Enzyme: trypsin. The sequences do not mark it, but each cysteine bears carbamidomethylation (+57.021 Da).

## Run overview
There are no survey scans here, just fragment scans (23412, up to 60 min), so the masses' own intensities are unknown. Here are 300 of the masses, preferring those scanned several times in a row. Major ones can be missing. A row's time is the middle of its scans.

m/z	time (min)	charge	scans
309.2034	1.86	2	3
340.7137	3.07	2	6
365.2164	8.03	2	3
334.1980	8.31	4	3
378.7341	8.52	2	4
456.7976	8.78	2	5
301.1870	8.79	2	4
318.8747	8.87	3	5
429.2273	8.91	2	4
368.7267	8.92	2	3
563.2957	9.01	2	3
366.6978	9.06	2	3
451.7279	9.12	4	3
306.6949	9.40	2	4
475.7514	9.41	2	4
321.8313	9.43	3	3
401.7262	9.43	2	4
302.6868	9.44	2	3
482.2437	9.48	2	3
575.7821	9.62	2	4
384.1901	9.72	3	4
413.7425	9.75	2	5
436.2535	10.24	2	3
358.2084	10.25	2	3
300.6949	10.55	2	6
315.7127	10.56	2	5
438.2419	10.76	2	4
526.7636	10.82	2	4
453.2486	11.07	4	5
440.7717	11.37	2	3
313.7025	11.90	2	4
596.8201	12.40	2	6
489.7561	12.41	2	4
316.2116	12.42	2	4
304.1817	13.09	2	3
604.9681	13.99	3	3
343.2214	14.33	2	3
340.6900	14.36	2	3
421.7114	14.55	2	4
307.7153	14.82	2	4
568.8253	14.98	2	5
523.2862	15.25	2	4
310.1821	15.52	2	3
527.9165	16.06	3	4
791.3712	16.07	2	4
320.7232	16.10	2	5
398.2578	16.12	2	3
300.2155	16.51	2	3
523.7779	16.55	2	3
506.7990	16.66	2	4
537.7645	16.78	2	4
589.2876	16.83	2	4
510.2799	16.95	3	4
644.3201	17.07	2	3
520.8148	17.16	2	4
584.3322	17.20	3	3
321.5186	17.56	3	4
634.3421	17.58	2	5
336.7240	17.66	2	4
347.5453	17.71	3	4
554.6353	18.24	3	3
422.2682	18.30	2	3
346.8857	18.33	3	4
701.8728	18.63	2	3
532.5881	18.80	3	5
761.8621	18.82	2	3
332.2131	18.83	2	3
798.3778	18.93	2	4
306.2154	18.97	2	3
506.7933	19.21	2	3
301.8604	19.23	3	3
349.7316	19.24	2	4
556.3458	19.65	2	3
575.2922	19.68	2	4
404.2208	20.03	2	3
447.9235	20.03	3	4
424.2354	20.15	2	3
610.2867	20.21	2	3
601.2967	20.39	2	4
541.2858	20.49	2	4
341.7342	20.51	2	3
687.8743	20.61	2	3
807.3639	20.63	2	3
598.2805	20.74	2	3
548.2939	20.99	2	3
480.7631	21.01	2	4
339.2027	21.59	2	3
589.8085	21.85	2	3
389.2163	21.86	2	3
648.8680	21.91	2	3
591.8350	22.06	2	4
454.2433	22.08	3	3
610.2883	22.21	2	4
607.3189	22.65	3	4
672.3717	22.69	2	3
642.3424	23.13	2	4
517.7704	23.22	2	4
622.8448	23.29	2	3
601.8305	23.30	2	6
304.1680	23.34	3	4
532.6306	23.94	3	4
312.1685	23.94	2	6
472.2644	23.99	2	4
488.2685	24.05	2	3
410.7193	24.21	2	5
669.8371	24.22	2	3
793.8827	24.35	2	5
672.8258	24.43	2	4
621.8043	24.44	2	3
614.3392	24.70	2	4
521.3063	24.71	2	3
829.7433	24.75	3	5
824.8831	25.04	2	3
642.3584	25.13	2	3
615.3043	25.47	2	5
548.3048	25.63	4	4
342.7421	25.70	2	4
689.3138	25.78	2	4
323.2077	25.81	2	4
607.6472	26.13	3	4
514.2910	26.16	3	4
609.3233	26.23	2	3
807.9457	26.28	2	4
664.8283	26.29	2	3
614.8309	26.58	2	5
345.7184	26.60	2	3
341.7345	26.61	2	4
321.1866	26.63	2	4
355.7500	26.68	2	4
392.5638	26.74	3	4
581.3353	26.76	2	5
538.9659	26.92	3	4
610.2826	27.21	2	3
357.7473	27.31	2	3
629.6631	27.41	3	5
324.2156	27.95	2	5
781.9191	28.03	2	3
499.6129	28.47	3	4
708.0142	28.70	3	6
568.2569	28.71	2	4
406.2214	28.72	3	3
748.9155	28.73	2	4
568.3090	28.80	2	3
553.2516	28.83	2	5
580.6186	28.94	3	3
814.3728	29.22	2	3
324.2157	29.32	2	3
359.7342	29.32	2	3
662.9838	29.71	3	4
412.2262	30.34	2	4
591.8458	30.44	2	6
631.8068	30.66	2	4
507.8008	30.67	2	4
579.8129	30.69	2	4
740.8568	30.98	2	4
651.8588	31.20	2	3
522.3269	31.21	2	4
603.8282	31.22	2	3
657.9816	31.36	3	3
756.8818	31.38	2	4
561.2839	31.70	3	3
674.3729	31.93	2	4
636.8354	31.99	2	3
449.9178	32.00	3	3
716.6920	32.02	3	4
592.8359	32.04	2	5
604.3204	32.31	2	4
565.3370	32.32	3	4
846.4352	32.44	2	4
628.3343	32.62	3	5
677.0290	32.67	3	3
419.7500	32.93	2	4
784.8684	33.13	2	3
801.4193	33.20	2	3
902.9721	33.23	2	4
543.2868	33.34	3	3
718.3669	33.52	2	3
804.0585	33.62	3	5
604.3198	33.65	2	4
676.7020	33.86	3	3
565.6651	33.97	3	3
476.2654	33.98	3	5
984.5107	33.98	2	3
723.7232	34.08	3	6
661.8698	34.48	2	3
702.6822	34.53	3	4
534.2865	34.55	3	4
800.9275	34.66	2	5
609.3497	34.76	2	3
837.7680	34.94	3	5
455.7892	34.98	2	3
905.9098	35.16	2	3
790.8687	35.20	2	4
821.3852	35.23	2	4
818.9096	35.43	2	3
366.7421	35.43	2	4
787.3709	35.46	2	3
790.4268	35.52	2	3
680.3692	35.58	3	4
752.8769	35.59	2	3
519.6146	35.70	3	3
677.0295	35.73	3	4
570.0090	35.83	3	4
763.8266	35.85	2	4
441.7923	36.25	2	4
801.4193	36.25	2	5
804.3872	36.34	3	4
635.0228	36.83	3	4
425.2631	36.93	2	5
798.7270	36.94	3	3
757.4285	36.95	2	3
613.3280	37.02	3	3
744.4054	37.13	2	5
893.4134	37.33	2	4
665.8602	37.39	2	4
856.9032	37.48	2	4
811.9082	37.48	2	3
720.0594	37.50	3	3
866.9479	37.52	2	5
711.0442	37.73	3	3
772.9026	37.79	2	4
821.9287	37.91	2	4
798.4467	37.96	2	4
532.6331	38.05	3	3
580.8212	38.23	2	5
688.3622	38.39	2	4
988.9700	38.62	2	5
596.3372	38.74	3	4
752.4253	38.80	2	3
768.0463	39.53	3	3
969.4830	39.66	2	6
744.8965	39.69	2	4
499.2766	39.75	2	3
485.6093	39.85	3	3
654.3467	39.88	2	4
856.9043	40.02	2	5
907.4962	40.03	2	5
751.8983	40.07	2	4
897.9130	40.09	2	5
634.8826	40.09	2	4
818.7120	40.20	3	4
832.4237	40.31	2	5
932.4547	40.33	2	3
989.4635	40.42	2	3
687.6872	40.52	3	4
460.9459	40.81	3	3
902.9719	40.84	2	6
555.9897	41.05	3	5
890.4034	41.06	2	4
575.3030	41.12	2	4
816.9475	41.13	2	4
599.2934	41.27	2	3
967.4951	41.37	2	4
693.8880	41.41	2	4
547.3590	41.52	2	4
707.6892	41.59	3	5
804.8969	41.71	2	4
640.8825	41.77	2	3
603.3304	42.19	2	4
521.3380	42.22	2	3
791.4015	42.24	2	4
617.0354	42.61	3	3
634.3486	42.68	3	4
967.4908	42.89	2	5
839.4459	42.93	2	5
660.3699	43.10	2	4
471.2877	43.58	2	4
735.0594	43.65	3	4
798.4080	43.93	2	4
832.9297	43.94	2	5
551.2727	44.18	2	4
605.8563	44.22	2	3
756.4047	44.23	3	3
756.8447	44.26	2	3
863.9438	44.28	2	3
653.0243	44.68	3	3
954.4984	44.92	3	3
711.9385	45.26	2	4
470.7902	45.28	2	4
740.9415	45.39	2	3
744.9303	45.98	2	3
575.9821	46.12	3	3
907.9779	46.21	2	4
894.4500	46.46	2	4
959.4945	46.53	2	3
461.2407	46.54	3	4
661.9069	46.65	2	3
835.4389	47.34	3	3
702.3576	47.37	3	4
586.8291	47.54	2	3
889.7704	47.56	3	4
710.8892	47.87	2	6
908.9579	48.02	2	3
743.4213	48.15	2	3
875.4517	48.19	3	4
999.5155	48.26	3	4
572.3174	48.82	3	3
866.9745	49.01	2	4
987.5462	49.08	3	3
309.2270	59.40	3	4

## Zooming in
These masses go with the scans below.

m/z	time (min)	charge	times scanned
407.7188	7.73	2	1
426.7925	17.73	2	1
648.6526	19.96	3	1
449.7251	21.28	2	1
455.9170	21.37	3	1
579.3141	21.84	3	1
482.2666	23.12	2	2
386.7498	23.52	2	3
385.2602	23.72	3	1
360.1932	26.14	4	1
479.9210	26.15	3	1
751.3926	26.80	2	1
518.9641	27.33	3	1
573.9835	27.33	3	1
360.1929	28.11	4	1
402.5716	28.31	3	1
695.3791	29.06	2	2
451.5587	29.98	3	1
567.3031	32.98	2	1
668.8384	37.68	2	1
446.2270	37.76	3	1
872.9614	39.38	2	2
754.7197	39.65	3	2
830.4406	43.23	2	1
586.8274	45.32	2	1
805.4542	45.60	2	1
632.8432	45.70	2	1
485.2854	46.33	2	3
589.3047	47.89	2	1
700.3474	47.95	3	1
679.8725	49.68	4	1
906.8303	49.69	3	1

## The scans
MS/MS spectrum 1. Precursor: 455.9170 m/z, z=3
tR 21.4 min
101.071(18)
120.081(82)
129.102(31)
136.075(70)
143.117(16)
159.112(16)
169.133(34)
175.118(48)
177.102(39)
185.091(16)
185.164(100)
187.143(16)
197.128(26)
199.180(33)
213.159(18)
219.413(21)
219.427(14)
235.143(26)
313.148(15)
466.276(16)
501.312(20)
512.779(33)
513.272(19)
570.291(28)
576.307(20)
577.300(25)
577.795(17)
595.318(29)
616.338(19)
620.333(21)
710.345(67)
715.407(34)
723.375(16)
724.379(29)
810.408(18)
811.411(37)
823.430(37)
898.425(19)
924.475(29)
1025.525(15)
Match: LVGATTLDEYRK (near certain)
Labelled peaks: 129.102 y1-H2O; 136.075 imm(Y); 185.164 a2; 213.159 b2; 466.276 y3; 577.300 y10++; 595.318 y4; 710.345 y5; 823.430 y6; 924.475 y7; 1025.525 y8

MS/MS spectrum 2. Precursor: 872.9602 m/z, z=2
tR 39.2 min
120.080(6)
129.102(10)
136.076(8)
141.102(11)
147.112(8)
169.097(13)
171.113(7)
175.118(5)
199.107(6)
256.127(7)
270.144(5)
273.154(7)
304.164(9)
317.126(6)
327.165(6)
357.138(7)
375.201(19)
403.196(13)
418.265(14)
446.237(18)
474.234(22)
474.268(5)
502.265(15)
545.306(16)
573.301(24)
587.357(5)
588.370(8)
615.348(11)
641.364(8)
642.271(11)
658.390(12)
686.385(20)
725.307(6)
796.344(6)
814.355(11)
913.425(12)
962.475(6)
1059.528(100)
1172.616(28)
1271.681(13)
Match: APTGFVLPSGDDAVTAVK (near certain)
Labelled peaks: 120.080 imm(F); 129.102 y1-H2O; 141.102 a2; 147.112 y1; 169.097 b2; 171.113 internal-AV; 199.107 internal-PT; 256.127 internal-PTG; 270.144 b3; 304.164 internal-GFV; 327.165 b4; 357.138 internal-PSGD; 403.196 internal-PTGF; 418.265 y4; 446.237 a5; 474.234 b5; 502.265 internal-PTGFV; 545.306 a6; 573.301 b6; 588.370 y6; 615.348 internal-PTGFVL; 658.390 a7; 686.385 b7; 962.475 y10; 1059.528 y11; 1172.616 y12; 1271.681 y13

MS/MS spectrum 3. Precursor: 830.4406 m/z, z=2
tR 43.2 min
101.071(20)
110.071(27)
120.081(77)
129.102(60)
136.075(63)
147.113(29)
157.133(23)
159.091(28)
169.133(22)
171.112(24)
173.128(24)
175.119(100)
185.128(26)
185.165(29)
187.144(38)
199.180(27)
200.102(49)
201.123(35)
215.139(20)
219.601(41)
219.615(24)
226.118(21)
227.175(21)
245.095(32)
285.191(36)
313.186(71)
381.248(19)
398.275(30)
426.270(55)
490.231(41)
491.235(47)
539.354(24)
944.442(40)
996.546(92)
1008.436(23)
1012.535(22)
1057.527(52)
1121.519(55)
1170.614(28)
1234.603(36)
Match: AGALLIIDEVQTGM(+15.99)GR (very likely)
Labelled peaks: 101.071 a2; 175.119 y1; 200.102 b3; 285.191 a4; 313.186 b4; 398.275 a5; 426.270 b5; 539.354 b6; 944.442 y9-CH4SO; 1008.436 y9; 1057.527 y10-CH4SO; 1121.519 y10; 1234.603 y11

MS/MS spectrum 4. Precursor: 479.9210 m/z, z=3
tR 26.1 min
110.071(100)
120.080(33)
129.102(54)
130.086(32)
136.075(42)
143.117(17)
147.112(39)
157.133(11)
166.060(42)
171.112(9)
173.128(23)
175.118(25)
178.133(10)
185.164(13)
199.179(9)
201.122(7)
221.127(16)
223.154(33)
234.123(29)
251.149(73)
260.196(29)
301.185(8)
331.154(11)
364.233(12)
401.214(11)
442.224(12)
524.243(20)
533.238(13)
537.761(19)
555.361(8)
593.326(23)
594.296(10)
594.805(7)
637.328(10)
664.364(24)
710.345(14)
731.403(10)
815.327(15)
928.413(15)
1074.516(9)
Match: IHIASDHAGFELK (very likely)
Labelled peaks: 110.071 imm(H); 120.080 imm(F); 129.102 y1-H2O; 130.086 y1-NH3; 147.112 y1; 223.154 a2; 251.149 b2; 260.196 y2; 364.233 b3; 401.214 y7++; 442.224 y12+++; 537.761 y10++; 593.326 y5; 637.328 b6; 664.364 y6; 1074.516 y10

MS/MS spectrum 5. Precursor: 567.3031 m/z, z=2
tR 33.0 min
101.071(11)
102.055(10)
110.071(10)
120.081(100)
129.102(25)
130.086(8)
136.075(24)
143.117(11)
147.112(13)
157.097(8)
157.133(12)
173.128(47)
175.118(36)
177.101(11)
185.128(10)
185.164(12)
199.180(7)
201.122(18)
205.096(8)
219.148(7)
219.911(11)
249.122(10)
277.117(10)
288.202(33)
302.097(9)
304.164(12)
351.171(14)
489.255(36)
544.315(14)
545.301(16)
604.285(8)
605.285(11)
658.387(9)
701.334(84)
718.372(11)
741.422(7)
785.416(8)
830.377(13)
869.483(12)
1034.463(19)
Match: SIQM(+15.99)IAAN(+0.98)LR (very likely)
Labelled peaks: 101.071 imm(Q); 173.128 a2; 175.118 y1; 201.122 b2; 288.202 y2; 545.301 y5; 658.387 y6; 741.422 y7-CH4SO; 869.483 y8-CH4SO

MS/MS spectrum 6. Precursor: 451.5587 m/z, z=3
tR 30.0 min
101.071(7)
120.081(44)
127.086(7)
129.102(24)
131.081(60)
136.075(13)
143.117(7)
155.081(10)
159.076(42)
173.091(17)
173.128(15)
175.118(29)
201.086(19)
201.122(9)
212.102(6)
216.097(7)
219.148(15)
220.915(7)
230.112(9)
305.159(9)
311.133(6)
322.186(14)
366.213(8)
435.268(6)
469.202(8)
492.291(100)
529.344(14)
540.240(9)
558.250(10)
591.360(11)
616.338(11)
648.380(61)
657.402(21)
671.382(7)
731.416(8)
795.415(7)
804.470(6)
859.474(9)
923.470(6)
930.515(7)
Match: SAAEAGAM(+15.99)GVGLFR (near certain)
Labelled peaks: 120.081 imm(F); 131.081 a2; 159.076 b2; 173.091 internal-AE-CO; 175.118 y1; 201.086 internal-AE; 212.102 b3-H2O; 230.112 b3; 305.159 y2-NH3; 322.186 y2; 435.268 y3; 469.202 b6-H2O; 492.291 y4; 540.240 b7-H2O; 558.250 b7; 591.360 y5; 648.380 y6; 731.416 y7-CH4SO; 795.415 y7; 859.474 y9-CH4SO; 923.470 y9; 930.515 y10-CH4SO

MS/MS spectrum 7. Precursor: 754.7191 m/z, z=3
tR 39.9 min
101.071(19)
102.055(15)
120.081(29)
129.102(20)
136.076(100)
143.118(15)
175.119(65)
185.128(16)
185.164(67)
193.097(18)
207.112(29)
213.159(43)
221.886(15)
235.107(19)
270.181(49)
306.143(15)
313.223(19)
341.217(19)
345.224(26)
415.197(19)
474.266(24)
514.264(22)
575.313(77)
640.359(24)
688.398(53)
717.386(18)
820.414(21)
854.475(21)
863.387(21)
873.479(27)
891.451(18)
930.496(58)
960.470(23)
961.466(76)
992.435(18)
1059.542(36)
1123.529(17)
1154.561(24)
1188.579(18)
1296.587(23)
Match: LVGAPPGYVGYEEGGQLTEAVR (near certain)
Labelled peaks: 101.071 imm(Q); 102.055 imm(E); 136.076 imm(Y); 175.119 y1; 185.164 a2; 213.159 b2; 270.181 b3; 313.223 a4; 341.217 b4; 345.224 y3; 415.197 internal-PPGY; 474.266 y4; 514.264 internal-PPGYV; 575.313 y5; 688.398 y6; 854.475 b9; 873.479 y8; 930.496 y9; 961.466 y18++; 1059.542 y10; 1188.579 y11

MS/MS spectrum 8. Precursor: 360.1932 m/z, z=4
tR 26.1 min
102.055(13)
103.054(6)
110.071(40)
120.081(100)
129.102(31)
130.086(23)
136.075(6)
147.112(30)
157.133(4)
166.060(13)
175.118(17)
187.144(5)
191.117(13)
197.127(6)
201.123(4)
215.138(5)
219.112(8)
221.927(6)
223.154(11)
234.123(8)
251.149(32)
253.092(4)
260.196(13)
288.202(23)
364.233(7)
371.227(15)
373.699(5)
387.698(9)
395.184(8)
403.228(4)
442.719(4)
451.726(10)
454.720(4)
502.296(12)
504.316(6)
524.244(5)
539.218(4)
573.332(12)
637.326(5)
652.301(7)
Same neutral mass as scan 4, at another charge and at about the same time. Shared peaks include that scan's b2, b3, b6, y1 and y2.
Match: IHIASDHAGFELK (very likely)
Labelled peaks: 102.055 imm(E); 110.071 imm(H); 120.081 imm(F); 129.102 y1-H2O; 130.086 y1-NH3; 147.112 y1; 223.154 a2; 251.149 b2; 253.092 internal-DH; 260.196 y2; 364.233 b3; 371.227 y3-H2O; 387.698 b7++; 442.719 b9-H2O++; 451.726 b9++; 637.326 b6

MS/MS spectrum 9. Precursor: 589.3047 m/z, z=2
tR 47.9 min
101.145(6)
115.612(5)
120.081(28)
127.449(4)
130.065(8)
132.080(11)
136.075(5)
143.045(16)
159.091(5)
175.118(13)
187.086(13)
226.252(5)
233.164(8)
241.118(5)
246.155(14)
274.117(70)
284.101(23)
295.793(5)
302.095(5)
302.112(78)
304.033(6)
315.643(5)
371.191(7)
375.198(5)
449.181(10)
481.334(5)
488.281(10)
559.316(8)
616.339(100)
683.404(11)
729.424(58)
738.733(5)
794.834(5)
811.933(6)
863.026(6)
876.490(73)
Match: DWFLGALAER (near certain)
Labelled peaks: 120.081 imm(F); 159.091 imm(W); 175.118 y1; 274.117 a2; 284.101 b2-H2O; 302.112 b2; 375.198 y3; 449.181 b3; 488.281 y4; 559.316 y5; 616.339 y6; 729.424 y7; 876.490 y8

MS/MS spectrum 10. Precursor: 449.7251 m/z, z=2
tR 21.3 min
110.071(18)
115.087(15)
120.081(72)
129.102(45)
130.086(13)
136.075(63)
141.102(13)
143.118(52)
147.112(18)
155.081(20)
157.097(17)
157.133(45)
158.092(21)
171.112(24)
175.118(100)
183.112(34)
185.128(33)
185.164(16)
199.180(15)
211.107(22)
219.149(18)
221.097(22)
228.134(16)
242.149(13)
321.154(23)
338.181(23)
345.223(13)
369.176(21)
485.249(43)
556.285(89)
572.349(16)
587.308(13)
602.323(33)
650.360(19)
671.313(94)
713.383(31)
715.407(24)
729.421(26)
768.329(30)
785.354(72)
Match: LNDAFYR (near certain)
Labelled peaks: 120.081 imm(F); 136.075 imm(Y); 158.092 y1-NH3; 175.118 y1; 211.107 b2-NH3; 228.134 b2; 321.154 y2-NH3; 338.181 y2; 485.249 y3; 556.285 y4; 671.313 y5; 768.329 y6-NH3; 785.354 y6

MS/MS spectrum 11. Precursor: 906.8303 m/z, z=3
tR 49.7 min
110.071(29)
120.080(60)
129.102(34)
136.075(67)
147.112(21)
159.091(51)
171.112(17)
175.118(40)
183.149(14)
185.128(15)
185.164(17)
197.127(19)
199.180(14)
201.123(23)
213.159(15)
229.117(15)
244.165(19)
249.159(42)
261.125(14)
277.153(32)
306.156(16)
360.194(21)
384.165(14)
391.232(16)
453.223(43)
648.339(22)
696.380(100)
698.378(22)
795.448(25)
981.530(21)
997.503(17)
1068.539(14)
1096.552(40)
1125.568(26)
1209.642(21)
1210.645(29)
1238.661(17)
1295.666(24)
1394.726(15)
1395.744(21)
Match: YLVDQLHQAGIGVILDWVPAHFPK with an M+2 precursor (near certain)
Labelled peaks: 110.071 imm(H); 120.080 imm(F); 129.102 y1-H2O; 136.075 imm(Y); 147.112 y1; 159.091 imm(W); 171.112 internal-GI; 185.164 internal-LV-CO; 197.127 internal-VP; 201.123 internal-LD-CO; 213.159 internal-LV; 229.117 internal-LD; 244.165 y2; 249.159 a2; 277.153 b2; 306.156 internal-PAH; 391.232 y3; 453.223 internal-PAHF; 648.339 b12++; 696.380 y6; 795.448 y7; 981.530 y8; 997.503 b8; 1068.539 b9; 1096.552 y9; 1125.568 b10; 1209.642 y10; 1210.645 a11; 1238.661 b11; 1295.666 b12; 1394.726 b13

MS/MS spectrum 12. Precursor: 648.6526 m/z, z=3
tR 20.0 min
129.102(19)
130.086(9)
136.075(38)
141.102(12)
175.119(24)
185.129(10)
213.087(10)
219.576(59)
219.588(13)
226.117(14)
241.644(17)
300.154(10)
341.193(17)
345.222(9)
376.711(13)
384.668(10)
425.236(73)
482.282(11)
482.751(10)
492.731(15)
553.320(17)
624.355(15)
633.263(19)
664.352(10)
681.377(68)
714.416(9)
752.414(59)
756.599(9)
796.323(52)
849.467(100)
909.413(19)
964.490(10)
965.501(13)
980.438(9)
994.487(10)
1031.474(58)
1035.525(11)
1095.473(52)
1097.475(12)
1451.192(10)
Match: ERM(+15.99)EAYLADPAGAAHVAR (near certain)
Labelled peaks: 136.075 imm(Y); 175.119 y1; 185.129 internal-LA; 213.087 internal-DP; 226.117 internal-PAG; 241.644 y4++; 300.154 internal-LAD; 341.193 y7++; 345.222 y3; 376.711 y8++; 425.236 y9++; 482.282 y4; 482.751 y10++; 553.320 y5; 624.355 y6; 633.263 b5; 664.352 y7-NH3; 681.377 y7; 752.414 y8; 796.323 b6; 849.467 y9; 909.413 b7; 964.490 y10; 980.438 b8; 1031.474 b9-CH4SO; 1035.525 y11; 1095.473 b9

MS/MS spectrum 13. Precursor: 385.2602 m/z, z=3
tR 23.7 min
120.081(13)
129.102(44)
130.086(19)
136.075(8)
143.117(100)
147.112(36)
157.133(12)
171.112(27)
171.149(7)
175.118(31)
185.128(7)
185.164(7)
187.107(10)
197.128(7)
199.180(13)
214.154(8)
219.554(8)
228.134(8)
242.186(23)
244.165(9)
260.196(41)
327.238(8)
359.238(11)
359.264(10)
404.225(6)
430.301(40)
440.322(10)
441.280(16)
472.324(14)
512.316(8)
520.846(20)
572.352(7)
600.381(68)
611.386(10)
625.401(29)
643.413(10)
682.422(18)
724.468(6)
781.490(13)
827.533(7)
Match: LAK(+14.02)LAGGVAVLK (very likely); LAK(+14.02)LAGGVAVIK (long shot)
Labelled peaks (first sequence): 129.102 y1-H2O; 130.086 y1-NH3; 147.112 y1; 157.133 a2; 185.128 b2; 228.134 internal-GVA; 242.186 y2-H2O; 260.196 y2; 327.238 b3; 359.264 y3; 430.301 y4; 440.322 b4; 520.846 y11++; 625.401 b7; 643.413 y7; 724.468 b8; 827.533 y9

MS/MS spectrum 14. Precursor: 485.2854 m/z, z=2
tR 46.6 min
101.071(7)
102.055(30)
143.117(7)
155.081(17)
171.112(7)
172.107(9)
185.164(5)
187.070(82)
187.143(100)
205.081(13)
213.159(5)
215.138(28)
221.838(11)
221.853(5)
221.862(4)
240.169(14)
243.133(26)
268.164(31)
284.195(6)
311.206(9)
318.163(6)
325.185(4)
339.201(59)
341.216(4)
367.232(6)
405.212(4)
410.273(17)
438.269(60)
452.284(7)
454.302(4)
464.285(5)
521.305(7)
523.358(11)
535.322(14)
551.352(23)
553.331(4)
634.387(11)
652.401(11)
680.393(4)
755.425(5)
Match: TLPGIAVLEG (very likely)
Labelled peaks: 102.055 imm(E); 143.117 internal-GI-CO; 155.081 internal-PG; 171.112 internal-GI; 185.164 internal-VL-CO; 187.070 y2-H2O; 187.143 a2; 205.081 y2; 213.159 internal-VL; 215.138 b2; 243.133 internal-LE; 268.164 internal-LPG; 284.195 a3; 318.163 y3; 339.201 internal-PGIA; 341.216 internal-GIAV; 438.269 internal-PGIAV; 464.285 b5-H2O; 535.322 b6-H2O; 551.352 internal-PGIAVL; 553.331 b6; 634.387 b7-H2O; 652.401 b7; 755.425 y8

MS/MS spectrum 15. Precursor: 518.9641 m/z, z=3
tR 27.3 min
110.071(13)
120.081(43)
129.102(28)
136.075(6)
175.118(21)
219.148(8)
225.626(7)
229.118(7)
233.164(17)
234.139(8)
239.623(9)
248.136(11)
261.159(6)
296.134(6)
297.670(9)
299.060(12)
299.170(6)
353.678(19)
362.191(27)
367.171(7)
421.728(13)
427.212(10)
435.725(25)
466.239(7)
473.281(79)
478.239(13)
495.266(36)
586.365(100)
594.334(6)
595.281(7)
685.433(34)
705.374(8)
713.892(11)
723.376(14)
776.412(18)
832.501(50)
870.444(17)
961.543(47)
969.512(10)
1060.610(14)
Match: KAGTHVEFVLGQIR (near certain)
Labelled peaks: 110.071 imm(H); 120.081 b3-H2O++; 175.118 y1; 229.118 internal-VE; 239.623 b5-NH3++; 248.136 b5++; 296.134 internal-GTH; 297.670 b6++; 299.170 internal-LGQ; 353.678 b7-NH3++; 362.191 b7++; 367.171 internal-AGTH; 427.212 b8-NH3++; 435.725 b8++; 473.281 y4; 478.239 b5-NH3; 495.266 b5; 586.365 y5; 594.334 b6; 685.433 y6; 713.892 y13++; 723.376 b7; 832.501 y7; 870.444 b8; 961.543 y8; 969.512 b9; 1060.610 y9

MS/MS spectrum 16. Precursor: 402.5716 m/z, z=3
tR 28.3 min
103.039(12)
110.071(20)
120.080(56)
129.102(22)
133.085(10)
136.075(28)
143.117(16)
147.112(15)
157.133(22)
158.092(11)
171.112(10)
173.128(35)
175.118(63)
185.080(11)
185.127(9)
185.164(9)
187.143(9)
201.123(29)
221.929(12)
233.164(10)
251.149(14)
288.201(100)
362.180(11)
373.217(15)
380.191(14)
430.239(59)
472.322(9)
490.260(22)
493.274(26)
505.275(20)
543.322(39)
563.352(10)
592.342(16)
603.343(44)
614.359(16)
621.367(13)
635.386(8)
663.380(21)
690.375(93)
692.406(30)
Match: HLELVALGPTR (near certain)
Labelled peaks: 110.071 imm(H); 158.092 y1-NH3; 175.118 y1; 251.149 b2; 362.180 b3-H2O; 373.217 y3; 380.191 b3; 430.239 y4; 493.274 b4; 543.322 y5; 592.342 b5; 614.359 y6; 635.386 a6; 663.380 b6

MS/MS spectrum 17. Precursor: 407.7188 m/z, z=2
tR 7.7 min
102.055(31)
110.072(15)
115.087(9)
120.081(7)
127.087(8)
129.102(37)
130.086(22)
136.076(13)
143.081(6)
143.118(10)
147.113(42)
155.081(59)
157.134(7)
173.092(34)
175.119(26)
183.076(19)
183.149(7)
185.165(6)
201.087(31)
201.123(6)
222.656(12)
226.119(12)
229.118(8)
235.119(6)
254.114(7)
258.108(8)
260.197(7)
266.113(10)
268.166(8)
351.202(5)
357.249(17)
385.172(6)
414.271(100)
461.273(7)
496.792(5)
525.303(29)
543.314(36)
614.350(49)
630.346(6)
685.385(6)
Match: EAAEGPLK (near certain)
Labelled peaks: 102.055 a1; 115.087 internal-AA-CO; 127.087 internal-GP-CO; 129.102 y1-H2O; 130.086 y1-NH3; 143.081 internal-AA; 147.113 y1; 155.081 internal-GP; 173.092 a2; 183.076 b2-H2O; 201.087 b2; 254.114 b3-H2O; 258.108 internal-AEG; 260.197 y2; 268.166 internal-GPL; 357.249 y3; 414.271 y4; 525.303 y5-H2O; 543.314 y5; 614.350 y6; 685.385 y7

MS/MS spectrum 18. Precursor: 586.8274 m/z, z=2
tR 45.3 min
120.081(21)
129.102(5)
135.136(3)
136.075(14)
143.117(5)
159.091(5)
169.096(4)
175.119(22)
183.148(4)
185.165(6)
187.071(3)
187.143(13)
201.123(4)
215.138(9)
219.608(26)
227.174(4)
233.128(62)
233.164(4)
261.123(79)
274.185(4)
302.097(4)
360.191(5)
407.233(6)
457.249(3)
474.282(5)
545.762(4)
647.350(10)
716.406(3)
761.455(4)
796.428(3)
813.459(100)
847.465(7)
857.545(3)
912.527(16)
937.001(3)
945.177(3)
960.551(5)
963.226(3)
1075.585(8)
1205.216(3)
Match: PYVPIEWLR (near certain)
Labelled peaks: 136.075 imm(Y); 159.091 imm(W); 175.119 y1; 233.128 a2; 261.123 b2; 360.191 b3; 407.233 y6++; 474.282 y3; 716.406 y5; 796.428 y6-NH3; 813.459 y6; 912.527 y7; 1075.585 y8

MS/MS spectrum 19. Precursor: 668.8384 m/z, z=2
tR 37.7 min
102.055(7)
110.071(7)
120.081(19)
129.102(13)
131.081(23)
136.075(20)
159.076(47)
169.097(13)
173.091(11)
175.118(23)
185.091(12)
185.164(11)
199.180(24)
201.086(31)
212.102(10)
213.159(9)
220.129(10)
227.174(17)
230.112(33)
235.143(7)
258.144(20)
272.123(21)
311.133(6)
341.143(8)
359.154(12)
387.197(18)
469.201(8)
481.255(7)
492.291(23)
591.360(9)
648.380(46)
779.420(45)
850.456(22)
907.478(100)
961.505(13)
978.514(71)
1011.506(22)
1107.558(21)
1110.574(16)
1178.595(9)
Compared with scan 6, the neutral mass is about 15.99 Da lighter. Shared peaks include scan 6's b2, b3, y1, y4, y5 and y6. Shifted by that mass: that scan's y7 to 779.420, y9 to 907.478.
Match: SAAEAGAMGVGLFR (near certain)
Labelled peaks: 102.055 imm(E); 120.081 imm(F); 131.081 a2; 159.076 b2; 173.091 internal-AE-CO; 175.118 y1; 201.086 internal-AE; 212.102 b3-H2O; 230.112 b3; 272.123 internal-AAE; 341.143 b4-H2O; 359.154 b4; 469.201 b6-H2O; 492.291 y4; 591.360 y5; 648.380 y6; 779.420 y7; 850.456 y8; 907.478 y9; 978.514 y10; 1107.558 y11; 1178.595 y12

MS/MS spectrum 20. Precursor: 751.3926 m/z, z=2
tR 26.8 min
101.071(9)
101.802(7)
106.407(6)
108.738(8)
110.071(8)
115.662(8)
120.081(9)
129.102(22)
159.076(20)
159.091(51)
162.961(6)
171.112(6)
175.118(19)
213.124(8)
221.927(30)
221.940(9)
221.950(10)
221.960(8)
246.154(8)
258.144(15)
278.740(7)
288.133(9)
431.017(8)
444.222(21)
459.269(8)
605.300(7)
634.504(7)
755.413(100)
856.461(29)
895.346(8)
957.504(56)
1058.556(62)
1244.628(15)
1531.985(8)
Match: SAVWTTTPAQAAAAR (near certain)
Labelled peaks: 101.071 imm(Q); 159.076 b2; 159.091 imm(W); 171.112 internal-AV; 175.118 y1; 246.154 y2; 258.144 b3; 288.133 internal-WT; 444.222 b4; 459.269 y5; 755.413 y8; 856.461 y9; 957.504 y10; 1058.556 y11; 1244.628 y12

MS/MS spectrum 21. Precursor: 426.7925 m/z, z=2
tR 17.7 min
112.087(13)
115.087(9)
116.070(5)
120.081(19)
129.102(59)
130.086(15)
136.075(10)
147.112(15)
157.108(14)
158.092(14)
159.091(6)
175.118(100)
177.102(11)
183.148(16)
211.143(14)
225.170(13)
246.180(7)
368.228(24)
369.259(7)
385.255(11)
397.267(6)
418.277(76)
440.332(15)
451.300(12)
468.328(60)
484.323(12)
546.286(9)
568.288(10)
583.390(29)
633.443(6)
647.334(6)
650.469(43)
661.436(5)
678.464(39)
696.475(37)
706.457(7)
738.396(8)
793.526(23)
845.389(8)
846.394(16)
Match: RLVVPLR (near certain)
Labelled peaks: 112.087 imm(R-NH3); 157.108 y1-H2O; 158.092 y1-NH3; 175.118 y1; 183.148 internal-PL-CO; 211.143 internal-PL; 368.228 y3-NH3; 369.259 b3; 385.255 y3; 418.277 precursor-NH3++; 440.332 a4; 451.300 b4-NH3; 468.328 b4; 484.323 y4; 583.390 y5; 650.469 a6; 661.436 b6-NH3; 678.464 b6; 696.475 y6

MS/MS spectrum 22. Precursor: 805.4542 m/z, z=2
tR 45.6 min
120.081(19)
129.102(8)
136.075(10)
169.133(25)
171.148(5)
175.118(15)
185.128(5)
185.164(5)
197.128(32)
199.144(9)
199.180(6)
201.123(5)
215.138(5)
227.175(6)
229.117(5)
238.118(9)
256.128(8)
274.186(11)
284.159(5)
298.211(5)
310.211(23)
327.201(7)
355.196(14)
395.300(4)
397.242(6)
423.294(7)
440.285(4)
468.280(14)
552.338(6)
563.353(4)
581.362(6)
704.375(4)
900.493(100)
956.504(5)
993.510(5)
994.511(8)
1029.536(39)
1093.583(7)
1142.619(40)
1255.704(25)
Match: ASPVLLEPVMAVEVR (near certain)
Labelled peaks: 169.133 internal-PV-CO; 175.118 y1; 197.128 internal-PV; 199.180 internal-LL-CO; 201.123 internal-VE-CO; 227.175 internal-LL; 229.117 internal-VE; 238.118 b3-H2O; 256.128 b3; 274.186 y2; 284.159 internal-SPV; 310.211 internal-PVL; 327.201 a4; 355.196 b4; 397.242 internal-SPVL; 423.294 internal-PVLL; 440.285 a5; 468.280 b5; 552.338 internal-PVLLE; 563.353 b6-H2O; 581.362 b6; 704.375 y6; 900.493 y8; 1029.536 y9; 1142.619 y10; 1255.704 y11

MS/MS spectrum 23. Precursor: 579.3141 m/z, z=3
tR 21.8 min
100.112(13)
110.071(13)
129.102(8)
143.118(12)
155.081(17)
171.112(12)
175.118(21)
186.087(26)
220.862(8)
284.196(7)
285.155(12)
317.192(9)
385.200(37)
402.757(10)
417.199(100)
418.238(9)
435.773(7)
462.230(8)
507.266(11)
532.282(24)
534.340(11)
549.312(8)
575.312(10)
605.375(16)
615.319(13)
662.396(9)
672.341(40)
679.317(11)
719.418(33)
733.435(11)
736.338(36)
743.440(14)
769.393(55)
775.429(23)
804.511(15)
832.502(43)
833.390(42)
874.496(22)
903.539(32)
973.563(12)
Match: VAIIHAGGLAPGM(+15.99)NTAAR (near certain)
Labelled peaks: 110.071 imm(H); 143.118 a2; 155.081 internal-PG; 171.112 b2; 175.118 y1; 186.087 internal-AGG; 284.196 b3; 317.192 y3; 385.200 y8-CH4SO++; 417.199 y8++; 418.238 y4; 532.282 y5; 534.340 b5; 605.375 b6; 615.319 y6-CH4SO; 662.396 b7; 672.341 y7-CH4SO; 679.317 y6; 719.418 b8; 736.338 y7; 769.393 y8-CH4SO; 804.511 a9; 832.502 b9; 833.390 y8; 903.539 b10

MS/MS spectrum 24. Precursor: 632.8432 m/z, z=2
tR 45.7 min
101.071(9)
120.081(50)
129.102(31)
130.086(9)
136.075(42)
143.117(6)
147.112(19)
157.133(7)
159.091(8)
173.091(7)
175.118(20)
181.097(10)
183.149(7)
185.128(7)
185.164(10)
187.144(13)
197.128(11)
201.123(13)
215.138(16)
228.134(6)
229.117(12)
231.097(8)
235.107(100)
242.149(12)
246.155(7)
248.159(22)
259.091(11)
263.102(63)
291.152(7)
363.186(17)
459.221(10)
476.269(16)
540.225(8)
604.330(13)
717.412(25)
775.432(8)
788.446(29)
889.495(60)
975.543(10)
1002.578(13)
Match: DFITALQLDTK (near certain)
Labelled peaks: 101.071 imm(Q); 120.081 imm(F); 129.102 y1-H2O; 130.086 y1-NH3; 147.112 y1; 157.133 internal-AL-CO; 173.091 internal-TA; 185.128 internal-AL; 187.144 internal-IT-CO; 197.128 internal-IT-H2O; 201.123 internal-LD-CO; 215.138 internal-IT; 229.117 internal-LD; 235.107 a2; 242.149 internal-LQ; 248.159 y2; 263.102 b2; 363.186 y3; 459.221 b4-H2O; 476.269 y4; 604.330 y5; 717.412 y6; 788.446 y7; 889.495 y8; 1002.578 y9

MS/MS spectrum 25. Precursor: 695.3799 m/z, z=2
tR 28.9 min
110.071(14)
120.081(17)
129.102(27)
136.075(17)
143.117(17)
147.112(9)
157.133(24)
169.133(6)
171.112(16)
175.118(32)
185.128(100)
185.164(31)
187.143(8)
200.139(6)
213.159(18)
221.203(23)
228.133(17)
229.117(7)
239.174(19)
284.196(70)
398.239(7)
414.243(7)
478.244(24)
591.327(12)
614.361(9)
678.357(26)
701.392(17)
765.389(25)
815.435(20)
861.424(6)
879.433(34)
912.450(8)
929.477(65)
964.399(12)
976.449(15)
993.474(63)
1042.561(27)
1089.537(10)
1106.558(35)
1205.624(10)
Match: VAIINNSSLGM(+15.99)VR (near certain)
Labelled peaks: 143.117 a2; 157.133 internal-AI-CO; 171.112 b2; 175.118 y1; 185.128 internal-AI; 200.139 internal-IN-CO; 228.133 internal-IN; 284.196 b3; 414.243 y4-CH4SO; 478.244 y4; 591.327 y5; 614.361 y6-CH4SO; 678.357 y6; 701.392 y7-CH4SO; 765.389 y7; 815.435 y8-CH4SO; 861.424 y8-H2O; 879.433 y8; 929.477 y9-CH4SO; 976.449 y9-NH3; 993.474 y9; 1042.561 y10-CH4SO; 1089.537 y10-NH3; 1106.558 y10

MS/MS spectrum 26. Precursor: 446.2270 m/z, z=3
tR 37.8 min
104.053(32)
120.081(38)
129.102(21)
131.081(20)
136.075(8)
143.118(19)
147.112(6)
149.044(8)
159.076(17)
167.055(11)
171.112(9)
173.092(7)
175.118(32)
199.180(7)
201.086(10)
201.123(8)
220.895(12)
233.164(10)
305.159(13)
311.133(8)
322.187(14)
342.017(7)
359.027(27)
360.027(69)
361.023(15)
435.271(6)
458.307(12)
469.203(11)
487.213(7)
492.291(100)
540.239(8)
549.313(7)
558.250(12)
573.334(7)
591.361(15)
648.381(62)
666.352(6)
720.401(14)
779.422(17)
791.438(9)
The same neutral mass as scan 19, in a different charge state and at about the same time. Recurring here: scan 19's b2, y1, y4, y5, y6 and y7.
Match: SAAEAGAMGVGLFR (near certain)
Labelled peaks: 104.053 imm(M); 120.081 imm(F); 131.081 a2; 143.118 internal-GL-CO; 159.076 b2; 171.112 internal-GL; 173.092 internal-AE-CO; 175.118 y1; 201.086 internal-AE; 305.159 y2-NH3; 322.187 y2; 435.271 y3; 469.203 b6-H2O; 487.213 b6; 492.291 y4; 540.239 b7-H2O; 558.250 b7; 591.361 y5; 648.381 y6; 779.422 y7

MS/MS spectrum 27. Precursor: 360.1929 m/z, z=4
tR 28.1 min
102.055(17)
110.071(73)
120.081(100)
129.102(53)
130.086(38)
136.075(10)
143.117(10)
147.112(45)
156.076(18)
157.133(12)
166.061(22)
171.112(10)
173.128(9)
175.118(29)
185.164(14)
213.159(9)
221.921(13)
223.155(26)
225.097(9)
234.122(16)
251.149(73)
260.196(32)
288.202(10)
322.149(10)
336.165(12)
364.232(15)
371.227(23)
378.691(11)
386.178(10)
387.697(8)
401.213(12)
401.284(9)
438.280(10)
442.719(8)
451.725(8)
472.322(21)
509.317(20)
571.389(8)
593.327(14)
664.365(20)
Same precursor as scan 8, but 2 min later. Recurring here: that scan's b2, b3, b7++, b9++, y1 and y2.
Match: IHIASDHAGFELK (very likely)
Labelled peaks: 102.055 imm(E); 110.071 imm(H); 120.081 imm(F); 129.102 y1-H2O; 130.086 y1-NH3; 147.112 y1; 223.155 a2; 251.149 b2; 260.196 y2; 364.232 b3; 371.227 y3-H2O; 378.691 b7-H2O++; 387.697 b7++; 401.213 y7++; 442.719 b9-H2O++; 451.725 b9++; 593.327 y5; 664.365 y6

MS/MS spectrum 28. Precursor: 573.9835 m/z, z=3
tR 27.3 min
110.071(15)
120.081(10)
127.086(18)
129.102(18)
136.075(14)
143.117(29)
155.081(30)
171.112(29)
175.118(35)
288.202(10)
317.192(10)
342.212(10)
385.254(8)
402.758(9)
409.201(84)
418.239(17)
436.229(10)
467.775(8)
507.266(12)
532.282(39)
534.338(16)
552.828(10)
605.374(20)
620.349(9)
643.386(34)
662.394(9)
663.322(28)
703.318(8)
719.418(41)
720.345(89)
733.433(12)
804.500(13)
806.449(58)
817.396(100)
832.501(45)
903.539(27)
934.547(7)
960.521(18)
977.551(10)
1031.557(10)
Against scan 23, the neutral mass is about 15.99 Da lighter. The peaks in common include that scan's b7, b8, b9, b10, y1, y3, y4 and y5. Moved by the same mass, divided by the ion's charge: that scan's y6 to 663.322, y7 to 720.345, y8 to 817.396, y8++ to 409.201.
Match: VAIIHAGGLAPGMNTAAR (near certain)
Labelled peaks: 110.071 imm(H); 127.086 internal-PG-CO; 143.117 a2; 155.081 internal-PG; 171.112 b2; 175.118 y1; 317.192 y3; 409.201 y8++; 418.239 y4; 532.282 y5; 534.338 b5; 605.374 b6; 662.394 b7; 663.322 y6; 703.318 y7-NH3; 719.418 b8; 720.345 y7; 817.396 y8; 832.501 b9; 903.539 b10

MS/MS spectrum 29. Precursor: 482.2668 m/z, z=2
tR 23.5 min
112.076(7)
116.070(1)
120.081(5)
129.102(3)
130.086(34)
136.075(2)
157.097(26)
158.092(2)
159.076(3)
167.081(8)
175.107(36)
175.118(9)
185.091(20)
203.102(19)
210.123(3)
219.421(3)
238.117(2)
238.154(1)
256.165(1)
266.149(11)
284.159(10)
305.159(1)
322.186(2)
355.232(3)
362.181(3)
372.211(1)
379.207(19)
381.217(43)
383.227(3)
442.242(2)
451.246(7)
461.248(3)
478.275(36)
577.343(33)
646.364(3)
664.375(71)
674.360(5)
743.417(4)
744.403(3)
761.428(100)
Match: TTPSVVGFR (near certain)
Labelled peaks: 120.081 imm(F); 129.102 internal-VG-CO; 157.097 internal-VG; 158.092 y1-NH3; 175.107 a2; 175.118 y1; 185.091 b2-H2O; 203.102 b2; 256.165 internal-VVG; 266.149 internal-PSV-H2O; 284.159 internal-PSV; 305.159 y2-NH3; 322.186 y2; 362.181 y3-NH3; 372.211 y7-H2O++; 379.207 y3; 381.217 y7++; 383.227 internal-PSVV; 461.248 y4-NH3; 478.275 y4; 577.343 y5; 646.364 y6-H2O; 664.375 y6; 743.417 y7-H2O; 744.403 y7-NH3; 761.428 y7

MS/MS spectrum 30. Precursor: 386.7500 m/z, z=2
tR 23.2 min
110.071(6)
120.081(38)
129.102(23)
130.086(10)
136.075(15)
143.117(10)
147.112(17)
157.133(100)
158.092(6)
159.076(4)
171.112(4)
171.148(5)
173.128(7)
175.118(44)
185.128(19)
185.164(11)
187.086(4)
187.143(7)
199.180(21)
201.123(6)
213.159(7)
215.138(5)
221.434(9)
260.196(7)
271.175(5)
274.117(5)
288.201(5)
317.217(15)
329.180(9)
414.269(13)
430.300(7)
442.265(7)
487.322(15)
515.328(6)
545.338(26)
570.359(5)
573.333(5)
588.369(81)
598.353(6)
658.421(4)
Match: no confident match

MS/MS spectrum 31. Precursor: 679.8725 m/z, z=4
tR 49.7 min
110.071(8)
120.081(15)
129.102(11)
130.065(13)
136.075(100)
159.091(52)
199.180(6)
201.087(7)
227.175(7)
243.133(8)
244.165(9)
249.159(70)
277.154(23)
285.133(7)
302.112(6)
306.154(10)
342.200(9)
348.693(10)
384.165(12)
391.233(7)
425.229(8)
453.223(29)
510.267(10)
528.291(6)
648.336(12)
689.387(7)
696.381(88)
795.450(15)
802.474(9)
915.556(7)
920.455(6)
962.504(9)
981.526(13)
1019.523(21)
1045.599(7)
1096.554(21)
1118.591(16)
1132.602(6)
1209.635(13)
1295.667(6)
Match: YLVDQLHQAGIGVILDWVPAHFPK (very likely)
Labelled peaks: 110.071 imm(H); 120.081 imm(F); 129.102 y1-H2O; 136.075 imm(Y); 159.091 imm(W); 199.180 internal-IL-CO; 227.175 internal-IL; 244.165 y2; 249.159 a2; 277.154 b2; 285.133 internal-HF; 302.112 internal-DW; 306.154 internal-PAH; 342.200 internal-ILD; 348.693 y6++; 391.233 y3; 453.223 internal-PAHF; 528.291 y4; 648.336 b12++; 696.381 y6; 795.450 y7; 981.526 y8; 1096.554 y9; 1209.635 y10; 1295.667 b12

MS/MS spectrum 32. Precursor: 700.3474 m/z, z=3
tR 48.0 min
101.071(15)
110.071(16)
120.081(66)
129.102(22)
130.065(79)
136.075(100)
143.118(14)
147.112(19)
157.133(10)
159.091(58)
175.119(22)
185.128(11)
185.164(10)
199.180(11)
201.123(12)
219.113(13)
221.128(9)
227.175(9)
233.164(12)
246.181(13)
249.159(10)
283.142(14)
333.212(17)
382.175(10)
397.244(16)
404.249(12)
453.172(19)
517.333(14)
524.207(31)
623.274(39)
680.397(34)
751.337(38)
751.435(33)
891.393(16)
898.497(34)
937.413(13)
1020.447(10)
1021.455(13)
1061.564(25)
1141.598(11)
Match: N(+0.98)AHEAVQWTYFAYLASVK (very likely)
Labelled peaks: 101.071 imm(Q); 110.071 imm(H); 120.081 imm(F); 129.102 y1-H2O; 136.075 imm(Y); 147.112 y1; 157.133 internal-LA-CO; 159.091 imm(W); 185.128 internal-LA; 219.113 internal-FA; 246.181 y2; 333.212 y3; 382.175 internal-YFA; 404.249 y4; 453.172 b4; 517.333 y5; 524.207 b5; 623.274 b6; 680.397 y6; 751.337 b7; 751.435 y7; 898.497 y8; 937.413 b8; 1020.447 b9-H2O; 1021.455 b9-H2O M+1; 1061.564 y9

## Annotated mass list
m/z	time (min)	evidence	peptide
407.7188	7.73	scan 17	EAAEGPLK
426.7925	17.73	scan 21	RLVVPLR
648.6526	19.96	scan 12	ERM(+15.99)EAYLADPAGAAHVAR
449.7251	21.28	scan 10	LNDAFYR
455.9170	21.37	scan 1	LVGATTLDEYRK
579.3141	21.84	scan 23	VAIIHAGGLAPGM(+15.99)NTAAR
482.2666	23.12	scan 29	TTPSVVGFR
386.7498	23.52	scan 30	unlabelled
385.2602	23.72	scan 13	LAK(+14.02)LAGGVAVLK
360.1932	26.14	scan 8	IHIASDHAGFELK
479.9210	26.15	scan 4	IHIASDHAGFELK
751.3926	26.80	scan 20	SAVWTTTPAQAAAAR
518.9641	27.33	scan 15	KAGTHVEFVLGQIR
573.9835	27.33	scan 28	VAIIHAGGLAPGMNTAAR
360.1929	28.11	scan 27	IHIASDHAGFELK
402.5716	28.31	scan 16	HLELVALGPTR
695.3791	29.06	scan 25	VAIINNSSLGM(+15.99)VR
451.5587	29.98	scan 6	SAAEAGAM(+15.99)GVGLFR
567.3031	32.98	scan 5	SIQM(+15.99)IAAN(+0.98)LR
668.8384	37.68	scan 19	SAAEAGAMGVGLFR
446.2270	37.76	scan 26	SAAEAGAMGVGLFR
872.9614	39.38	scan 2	APTGFVLPSGDDAVTAVK
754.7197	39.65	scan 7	LVGAPPGYVGYEEGGQLTEAVR
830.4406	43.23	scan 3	AGALLIIDEVQTGM(+15.99)GR
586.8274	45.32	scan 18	PYVPIEWLR
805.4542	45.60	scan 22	ASPVLLEPVMAVEVR
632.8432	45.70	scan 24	DFITALQLDTK
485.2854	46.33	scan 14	TLPGIAVLEG
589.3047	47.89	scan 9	DWFLGALAER
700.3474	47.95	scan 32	N(+0.98)AHEAVQWTYFAYLASVK
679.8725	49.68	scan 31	YLVDQLHQAGIGVILDWVPAHFPK
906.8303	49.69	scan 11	YLVDQLHQAGIGVILDWVPAHFPK with an M+2 precursor